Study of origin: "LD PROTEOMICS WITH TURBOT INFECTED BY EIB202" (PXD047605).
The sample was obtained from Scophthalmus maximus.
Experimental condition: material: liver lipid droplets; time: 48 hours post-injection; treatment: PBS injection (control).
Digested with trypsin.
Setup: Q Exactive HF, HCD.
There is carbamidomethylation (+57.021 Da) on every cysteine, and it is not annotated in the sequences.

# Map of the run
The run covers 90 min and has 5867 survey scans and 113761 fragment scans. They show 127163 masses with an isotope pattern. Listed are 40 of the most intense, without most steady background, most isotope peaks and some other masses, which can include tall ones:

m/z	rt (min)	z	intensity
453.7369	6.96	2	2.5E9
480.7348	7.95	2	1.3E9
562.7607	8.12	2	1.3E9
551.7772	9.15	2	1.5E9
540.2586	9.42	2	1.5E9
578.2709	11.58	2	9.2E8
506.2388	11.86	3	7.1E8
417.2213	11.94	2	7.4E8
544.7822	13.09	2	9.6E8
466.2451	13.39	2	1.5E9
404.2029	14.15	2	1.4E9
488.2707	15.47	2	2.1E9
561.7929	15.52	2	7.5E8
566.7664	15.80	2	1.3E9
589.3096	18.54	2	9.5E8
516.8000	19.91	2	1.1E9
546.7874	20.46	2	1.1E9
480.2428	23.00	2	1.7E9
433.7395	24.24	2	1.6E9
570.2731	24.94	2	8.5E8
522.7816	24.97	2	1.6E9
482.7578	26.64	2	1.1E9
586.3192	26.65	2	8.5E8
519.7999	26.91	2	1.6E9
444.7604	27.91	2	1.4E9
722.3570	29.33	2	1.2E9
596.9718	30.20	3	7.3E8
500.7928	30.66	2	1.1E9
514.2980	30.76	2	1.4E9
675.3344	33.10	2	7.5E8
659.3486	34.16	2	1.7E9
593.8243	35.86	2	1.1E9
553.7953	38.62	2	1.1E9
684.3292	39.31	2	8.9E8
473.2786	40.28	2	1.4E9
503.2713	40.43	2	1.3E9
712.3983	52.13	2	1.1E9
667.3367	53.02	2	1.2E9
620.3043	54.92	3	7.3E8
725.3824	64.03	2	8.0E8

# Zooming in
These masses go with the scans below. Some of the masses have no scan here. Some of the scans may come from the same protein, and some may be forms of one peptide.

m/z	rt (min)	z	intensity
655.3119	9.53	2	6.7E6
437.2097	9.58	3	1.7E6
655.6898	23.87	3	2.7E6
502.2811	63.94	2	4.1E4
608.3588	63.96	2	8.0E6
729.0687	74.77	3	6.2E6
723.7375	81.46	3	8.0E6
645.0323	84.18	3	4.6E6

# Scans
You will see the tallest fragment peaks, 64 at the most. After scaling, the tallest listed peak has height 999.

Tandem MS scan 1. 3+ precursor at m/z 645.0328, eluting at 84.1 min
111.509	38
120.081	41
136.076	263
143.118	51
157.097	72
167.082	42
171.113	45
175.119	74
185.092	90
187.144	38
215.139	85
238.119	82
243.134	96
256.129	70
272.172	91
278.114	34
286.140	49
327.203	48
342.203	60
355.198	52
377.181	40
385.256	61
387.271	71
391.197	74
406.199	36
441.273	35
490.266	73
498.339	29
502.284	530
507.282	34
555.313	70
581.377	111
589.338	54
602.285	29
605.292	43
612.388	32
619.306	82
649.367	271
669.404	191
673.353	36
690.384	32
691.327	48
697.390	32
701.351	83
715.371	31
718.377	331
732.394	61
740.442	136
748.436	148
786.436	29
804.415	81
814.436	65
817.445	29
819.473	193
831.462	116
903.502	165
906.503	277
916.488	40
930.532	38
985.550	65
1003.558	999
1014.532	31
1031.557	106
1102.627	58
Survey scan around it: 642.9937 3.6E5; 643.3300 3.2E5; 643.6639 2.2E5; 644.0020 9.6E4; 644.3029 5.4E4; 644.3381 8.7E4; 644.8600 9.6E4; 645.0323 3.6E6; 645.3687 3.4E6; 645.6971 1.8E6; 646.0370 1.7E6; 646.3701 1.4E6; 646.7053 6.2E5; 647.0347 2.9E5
Putative peptide: IEVVNYLVPSAVFDIVR, probability 99%
Ion assignments: 120.081 (imm. F), 136.076 (imm. Y), 157.097 (int PS-28), 167.082 (int PS-18), 175.119 (y1), 185.092 (int PS), 215.139 (a2), 238.119 (int PSA-18), 243.134 (b2), 256.129 (int PSA), 278.114 (int NY), 342.203 (b3), 355.198 (int VPSA), 377.181 (int VNY), 387.271 (y3), 391.197 (int NYL), 441.273 (b4), 490.266 (int VNYL), 502.284 (y9^2+), 555.313 (b5), 649.367 (y5), 690.384 (a6), 701.351 (b6-17), 718.377 (b6), 748.436 (y6), 814.436 (b7-17), 819.473 (y7), 831.462 (b7), 906.503 (y8), 930.532 (b8), 985.550 (y9-18), 1003.558 (y9), 1102.627 (y10)
Likely interfering peptide: VADLYELVQYAGNIIPR, 3+, precursor 645.35. Ions: 171.113 (b2), 272.172 (y2), 286.140 (b3), 385.256 (y3), 498.339 (y4), 612.388 (y5), 669.404 (y6), 691.327 (b6), 740.442 (y7), 804.415 (b7), 903.502 (y8), 1031.557 (y9)

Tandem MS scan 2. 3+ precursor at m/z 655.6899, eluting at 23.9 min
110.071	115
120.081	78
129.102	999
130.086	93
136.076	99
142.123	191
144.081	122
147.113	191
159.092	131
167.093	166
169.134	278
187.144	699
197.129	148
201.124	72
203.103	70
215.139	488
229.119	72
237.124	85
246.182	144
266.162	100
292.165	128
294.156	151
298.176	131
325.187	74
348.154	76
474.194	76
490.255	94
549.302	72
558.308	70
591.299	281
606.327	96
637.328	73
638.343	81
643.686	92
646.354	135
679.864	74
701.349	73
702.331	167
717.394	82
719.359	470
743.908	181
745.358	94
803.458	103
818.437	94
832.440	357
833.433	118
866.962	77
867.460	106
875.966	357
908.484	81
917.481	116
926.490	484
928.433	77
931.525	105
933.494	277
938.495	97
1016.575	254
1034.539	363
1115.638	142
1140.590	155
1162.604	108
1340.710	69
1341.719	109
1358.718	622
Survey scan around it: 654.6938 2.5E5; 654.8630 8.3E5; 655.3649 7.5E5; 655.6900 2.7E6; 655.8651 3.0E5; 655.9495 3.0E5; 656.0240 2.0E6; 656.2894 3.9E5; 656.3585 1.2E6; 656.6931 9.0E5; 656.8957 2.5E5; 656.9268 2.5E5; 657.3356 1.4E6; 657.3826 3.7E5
Putative peptide: ITTYKPVQTTLQTDEVK, probability 99%
Ion assignments: 129.102 (y1-18), 130.086 (y1-17), 136.076 (imm. Y), 147.113 (y1), 187.144 (a2), 197.129 (b2-18), 201.124 (int EV-28), 203.103 (int TT), 215.139 (b2), 229.119 (int EV), 246.182 (y2), 292.165 (int YK), 298.176 (b3-18), 325.187 (int PVQ), 490.255 (y4), 558.308 (b10-18^2+), 591.299 (y5), 679.864 (y12^2+), 701.349 (y6-18), 702.331 (y6-17), 719.359 (y6), 743.908 (y13^2+), 832.440 (y7), 866.962 (y15-18^2+), 867.460 (y15-17^2+), 875.966 (y15^2+), 917.481 (y16-18^2+), 926.490 (y16^2+), 931.525 (b8), 933.494 (y8), 1034.539 (y9), 1162.604 (y10), 1340.710 (y12-18), 1341.719 (y12-18 isotope), 1358.718 (y12)

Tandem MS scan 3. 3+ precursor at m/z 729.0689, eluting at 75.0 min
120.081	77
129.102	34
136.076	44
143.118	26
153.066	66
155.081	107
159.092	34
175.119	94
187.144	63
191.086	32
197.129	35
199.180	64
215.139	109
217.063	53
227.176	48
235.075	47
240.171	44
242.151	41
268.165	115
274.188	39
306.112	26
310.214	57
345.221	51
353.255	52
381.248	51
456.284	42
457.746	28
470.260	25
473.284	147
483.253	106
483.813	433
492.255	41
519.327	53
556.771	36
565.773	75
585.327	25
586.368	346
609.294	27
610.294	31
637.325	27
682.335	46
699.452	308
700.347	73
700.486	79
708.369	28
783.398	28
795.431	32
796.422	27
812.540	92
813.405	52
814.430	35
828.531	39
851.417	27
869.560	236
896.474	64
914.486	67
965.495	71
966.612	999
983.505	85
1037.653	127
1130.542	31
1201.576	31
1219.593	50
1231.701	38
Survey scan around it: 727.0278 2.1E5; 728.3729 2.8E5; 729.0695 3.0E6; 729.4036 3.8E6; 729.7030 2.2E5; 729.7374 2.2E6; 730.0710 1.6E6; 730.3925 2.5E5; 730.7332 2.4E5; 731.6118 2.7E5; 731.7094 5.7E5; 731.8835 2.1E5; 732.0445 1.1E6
Putative peptide: LTLQEDLTSM[+15.9949]APGLIIQAVR, probability 99%
Ion assignments: 155.081 (int PG), 175.119 (y1), 187.144 (a2), 197.129 (b2-18), 199.180 (int LI-28), 215.139 (b2), 217.063 (int SM[+15.9949]-18), 227.176 (int LI), 235.075 (int SM[+15.9949]), 242.151 (int LQ), 268.165 (int PGL), 274.188 (y2), 306.112 (int SM[+15.9949]A), 310.214 (b3-18), 345.221 (y3), 381.248 (int PGLI), 456.284 (b4), 473.284 (y4), 483.813 (y9^2+), 519.327 (y10^2+), 585.327 (b5), 586.368 (y5), 682.335 (b6-18), 699.452 (y6), 700.347 (b6), 795.431 (b7-18), 796.422 (b7-17), 812.540 (y7), 869.560 (y8), 896.474 (b8-18), 914.486 (b8), 966.612 (y9), 983.505 (b9-18), 1037.653 (y10), 1130.542 (b10-18), 1201.576 (b11-18), 1219.593 (b11)

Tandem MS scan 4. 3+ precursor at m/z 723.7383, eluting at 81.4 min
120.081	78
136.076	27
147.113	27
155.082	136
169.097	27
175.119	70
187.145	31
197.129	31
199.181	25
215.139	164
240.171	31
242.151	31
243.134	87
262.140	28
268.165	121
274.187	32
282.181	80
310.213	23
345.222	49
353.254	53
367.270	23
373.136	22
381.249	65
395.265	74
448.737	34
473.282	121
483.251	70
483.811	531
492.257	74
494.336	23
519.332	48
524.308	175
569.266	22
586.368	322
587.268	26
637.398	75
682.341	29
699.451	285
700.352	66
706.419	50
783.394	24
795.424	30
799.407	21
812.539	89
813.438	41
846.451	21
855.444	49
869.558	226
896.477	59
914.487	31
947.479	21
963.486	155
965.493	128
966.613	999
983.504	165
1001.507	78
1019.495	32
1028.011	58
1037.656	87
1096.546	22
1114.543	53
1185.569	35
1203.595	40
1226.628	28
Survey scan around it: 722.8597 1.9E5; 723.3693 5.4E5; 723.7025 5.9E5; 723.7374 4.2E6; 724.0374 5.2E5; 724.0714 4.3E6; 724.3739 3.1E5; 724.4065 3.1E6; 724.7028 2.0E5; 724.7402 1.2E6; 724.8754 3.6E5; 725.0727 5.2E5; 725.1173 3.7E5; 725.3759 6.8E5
Relative to scan 3, this peptide measures about 15.99 Da lighter. Recurring here: scan 3's y5, y6, y7, y8, y9, y9^2+, y10 and y10^2+. Moved by the same mass: that scan's b11 to 1203.595.
Putative peptide: LTLQEDLTSMAPGLIIQAVR, probability 99%
Ion assignments: 155.082 (int PG), 169.097 (int AP), 175.119 (y1), 187.145 (a2), 197.129 (b2-18), 215.139 (b2), 242.151 (int LQ), 268.165 (int PGL), 274.187 (y2), 310.213 (b3-18), 345.222 (y3), 373.136 (int QED), 381.249 (int PGLI), 473.282 (y4), 483.811 (y9^2+), 494.336 (int PGLII), 519.332 (y10^2+), 586.368 (y5), 682.341 (b6-18), 699.451 (y6), 700.352 (b6), 795.424 (b7-18), 812.539 (y7), 813.438 (b7), 869.558 (y8), 896.477 (b8-18), 914.487 (b8), 966.613 (y9), 983.504 (b9-18), 1001.507 (b9), 1037.656 (y10), 1114.543 (b10-18), 1185.569 (b11-18), 1203.595 (b11)

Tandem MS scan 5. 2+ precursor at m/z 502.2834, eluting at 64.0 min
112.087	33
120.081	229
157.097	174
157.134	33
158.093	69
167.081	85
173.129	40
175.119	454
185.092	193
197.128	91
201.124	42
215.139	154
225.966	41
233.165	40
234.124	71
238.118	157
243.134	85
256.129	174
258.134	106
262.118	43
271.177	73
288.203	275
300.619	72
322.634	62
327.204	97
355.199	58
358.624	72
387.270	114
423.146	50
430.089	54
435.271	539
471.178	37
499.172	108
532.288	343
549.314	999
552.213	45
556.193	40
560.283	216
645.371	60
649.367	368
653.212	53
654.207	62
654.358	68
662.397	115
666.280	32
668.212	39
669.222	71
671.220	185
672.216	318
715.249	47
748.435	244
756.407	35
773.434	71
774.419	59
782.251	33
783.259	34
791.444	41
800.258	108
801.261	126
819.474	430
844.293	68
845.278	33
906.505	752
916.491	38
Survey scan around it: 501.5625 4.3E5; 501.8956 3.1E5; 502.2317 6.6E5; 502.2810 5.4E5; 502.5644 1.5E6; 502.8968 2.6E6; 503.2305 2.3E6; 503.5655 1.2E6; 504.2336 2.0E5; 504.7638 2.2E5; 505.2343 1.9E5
Against scan 1, this peptide measures about 929.52 Da lighter. Shared peaks include scan 1's y1, y3, y5, y6, y7 and y8.
Putative peptide: PSAVFDIVR, probability 98%
Ion assignments: 112.087 (imm. R-17), 120.081 (imm. F), 157.097 (a2), 158.093 (y1-17), 167.081 (b2-18), 175.119 (y1), 185.092 (b2), 238.118 (b3-18), 256.129 (b3), 327.204 (a4), 355.199 (b4), 387.270 (y3), 649.367 (y5), 748.435 (y6), 819.474 (y7), 906.505 (y8)

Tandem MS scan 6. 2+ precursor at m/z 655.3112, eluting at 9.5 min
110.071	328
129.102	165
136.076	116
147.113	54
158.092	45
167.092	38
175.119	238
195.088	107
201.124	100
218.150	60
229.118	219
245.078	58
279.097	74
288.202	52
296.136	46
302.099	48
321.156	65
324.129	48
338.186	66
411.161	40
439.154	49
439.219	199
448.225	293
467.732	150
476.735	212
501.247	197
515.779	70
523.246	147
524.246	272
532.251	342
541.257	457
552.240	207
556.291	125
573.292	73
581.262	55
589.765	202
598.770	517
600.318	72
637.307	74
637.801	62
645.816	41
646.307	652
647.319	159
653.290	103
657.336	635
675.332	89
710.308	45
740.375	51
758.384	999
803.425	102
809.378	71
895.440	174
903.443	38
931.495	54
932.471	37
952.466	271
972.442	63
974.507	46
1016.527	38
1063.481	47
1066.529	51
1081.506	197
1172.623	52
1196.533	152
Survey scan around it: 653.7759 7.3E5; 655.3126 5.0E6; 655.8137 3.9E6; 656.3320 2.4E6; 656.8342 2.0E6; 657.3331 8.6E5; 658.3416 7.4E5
Putative peptide: IDEGHTGVYYR, probability 99%
Ion assignments: 110.071 (imm. H), 136.076 (imm. Y), 158.092 (y1-17), 167.092 (int GH-28), 175.119 (y1), 195.088 (int GH), 201.124 (a2), 229.118 (b2), 245.078 (int DE), 296.136 (int GHT), 302.099 (int DEG), 321.156 (y2-17), 324.129 (int EGH), 338.186 (y2), 439.219 (y7-18^2+), 448.225 (y7^2+), 467.732 (y8-18^2+), 476.735 (y8^2+), 501.247 (y3), 524.246 (a5), 532.251 (y9-18^2+), 541.257 (y9^2+), 552.240 (b5), 589.765 (y10-18^2+), 598.770 (y10^2+), 600.318 (y4), 646.307 (parent-18^2+), 653.290 (b6), 657.336 (y5), 710.308 (b7), 740.375 (y6-18), 758.384 (y6), 809.378 (b8), 895.440 (y7), 952.466 (y8), 972.442 (b9), 1081.506 (y9), 1196.533 (y10)

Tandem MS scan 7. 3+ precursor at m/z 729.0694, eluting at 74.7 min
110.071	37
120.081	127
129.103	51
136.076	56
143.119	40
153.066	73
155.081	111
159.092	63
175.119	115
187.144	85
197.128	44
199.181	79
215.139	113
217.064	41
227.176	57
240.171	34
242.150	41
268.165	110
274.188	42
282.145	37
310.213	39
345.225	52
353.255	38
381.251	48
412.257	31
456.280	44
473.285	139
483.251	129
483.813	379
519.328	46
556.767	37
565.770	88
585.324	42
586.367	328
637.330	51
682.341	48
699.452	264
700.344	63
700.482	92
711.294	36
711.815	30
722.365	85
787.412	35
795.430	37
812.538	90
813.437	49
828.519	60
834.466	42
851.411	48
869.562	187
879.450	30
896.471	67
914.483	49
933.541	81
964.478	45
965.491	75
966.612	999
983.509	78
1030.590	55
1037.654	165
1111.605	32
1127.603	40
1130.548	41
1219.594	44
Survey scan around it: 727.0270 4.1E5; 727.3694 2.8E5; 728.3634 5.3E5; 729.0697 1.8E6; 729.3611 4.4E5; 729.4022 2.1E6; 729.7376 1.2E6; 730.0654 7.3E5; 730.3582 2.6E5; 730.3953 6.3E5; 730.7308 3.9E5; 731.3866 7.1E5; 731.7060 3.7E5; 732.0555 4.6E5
Same precursor as scan 3 and at about the same time. The peaks in common include that scan's y5, y6, y7, y8, y9, y9^2+, y10 and y10^2+.
Putative peptide: LTLQEDLTSM[+15.9949]APGLIIQAVR, probability 99%
Ion assignments: 155.081 (int PG), 175.119 (y1), 187.144 (a2), 197.128 (b2-18), 199.181 (int LI-28), 215.139 (b2), 227.176 (int LI), 242.150 (int LQ), 268.165 (int PGL), 274.188 (y2), 310.213 (b3-18), 345.225 (y3), 381.251 (int PGLI), 412.257 (int IQAV), 456.280 (b4), 473.285 (y4), 483.813 (y9^2+), 519.328 (y10^2+), 585.324 (b5), 586.367 (y5), 682.341 (b6-18), 699.452 (y6), 700.344 (b6), 795.430 (b7-18), 812.538 (y7), 813.437 (b7), 869.562 (y8), 896.471 (b8-18), 914.483 (b8), 966.612 (y9), 983.509 (b9-18), 1037.654 (y10), 1130.548 (b10-18), 1219.594 (b11)

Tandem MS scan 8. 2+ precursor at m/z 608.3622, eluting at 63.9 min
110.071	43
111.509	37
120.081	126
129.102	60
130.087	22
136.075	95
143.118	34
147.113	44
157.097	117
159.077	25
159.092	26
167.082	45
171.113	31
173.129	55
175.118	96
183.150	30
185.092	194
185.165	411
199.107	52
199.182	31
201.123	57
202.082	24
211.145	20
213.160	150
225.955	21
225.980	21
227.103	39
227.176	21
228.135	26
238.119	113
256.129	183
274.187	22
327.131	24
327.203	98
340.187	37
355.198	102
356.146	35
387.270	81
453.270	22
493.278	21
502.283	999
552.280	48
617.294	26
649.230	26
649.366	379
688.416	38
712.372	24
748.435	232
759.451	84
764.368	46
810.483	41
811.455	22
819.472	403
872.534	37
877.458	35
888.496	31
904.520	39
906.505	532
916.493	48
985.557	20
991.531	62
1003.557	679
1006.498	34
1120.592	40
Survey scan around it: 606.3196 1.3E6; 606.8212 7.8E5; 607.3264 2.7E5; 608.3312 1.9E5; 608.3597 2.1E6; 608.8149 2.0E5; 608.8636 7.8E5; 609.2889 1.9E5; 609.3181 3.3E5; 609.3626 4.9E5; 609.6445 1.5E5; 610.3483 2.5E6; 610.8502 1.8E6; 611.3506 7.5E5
Against scan 5, this peptide measures about 212.16 Da heavier. The two peak together, so the shorter may have broken off the longer in the ion source. The peaks in common include scan 5's y1, y3, y5, y6, y7 and y8.
Putative peptide: LVPSAVFDIVR, probability 99%
Ion assignments: 120.081 (imm. F), 143.118 (int AV-28), 157.097 (int PS-28), 159.077 (int SA), 167.082 (int PS-18), 171.113 (int AV), 175.118 (y1), 185.092 (int PS), 185.165 (a2), 213.160 (b2), 238.119 (int PSA-18), 256.129 (int PSA), 274.187 (y2), 355.198 (int VPSA), 387.270 (y3), 493.278 (y9-18^2+), 502.283 (y9^2+), 617.294 (int PSAVFD), 649.366 (y5), 748.435 (y6), 819.472 (y7), 888.496 (y8-18), 906.505 (y8), 1003.557 (y9)

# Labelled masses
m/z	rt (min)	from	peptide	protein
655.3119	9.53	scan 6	IDEGHTGVYYR	erlin2
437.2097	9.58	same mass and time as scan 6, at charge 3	IDEGHTGVYYR	erlin2
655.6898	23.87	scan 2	ITTYKPVQTTLQTDEVK	erlin2
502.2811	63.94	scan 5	PSAVFDIVR	erlin2
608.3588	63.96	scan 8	LVPSAVFDIVR	erlin2
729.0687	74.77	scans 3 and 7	LTLQEDLTSM[+15.9949]APGLIIQAVR	erlin2
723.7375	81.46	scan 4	LTLQEDLTSMAPGLIIQAVR	erlin2
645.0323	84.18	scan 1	IEVVNYLVPSAVFDIVR	erlin2

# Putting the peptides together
- Scans 1, 2, 3, 4, 5, 6, 7 and 8: 6 peptides of Band 7 domain-containing protein (erlin2, A0A8D3BEA5). These scans cover residues 26-36, 56-72, 89-105 and 150-169 of its 363 residues.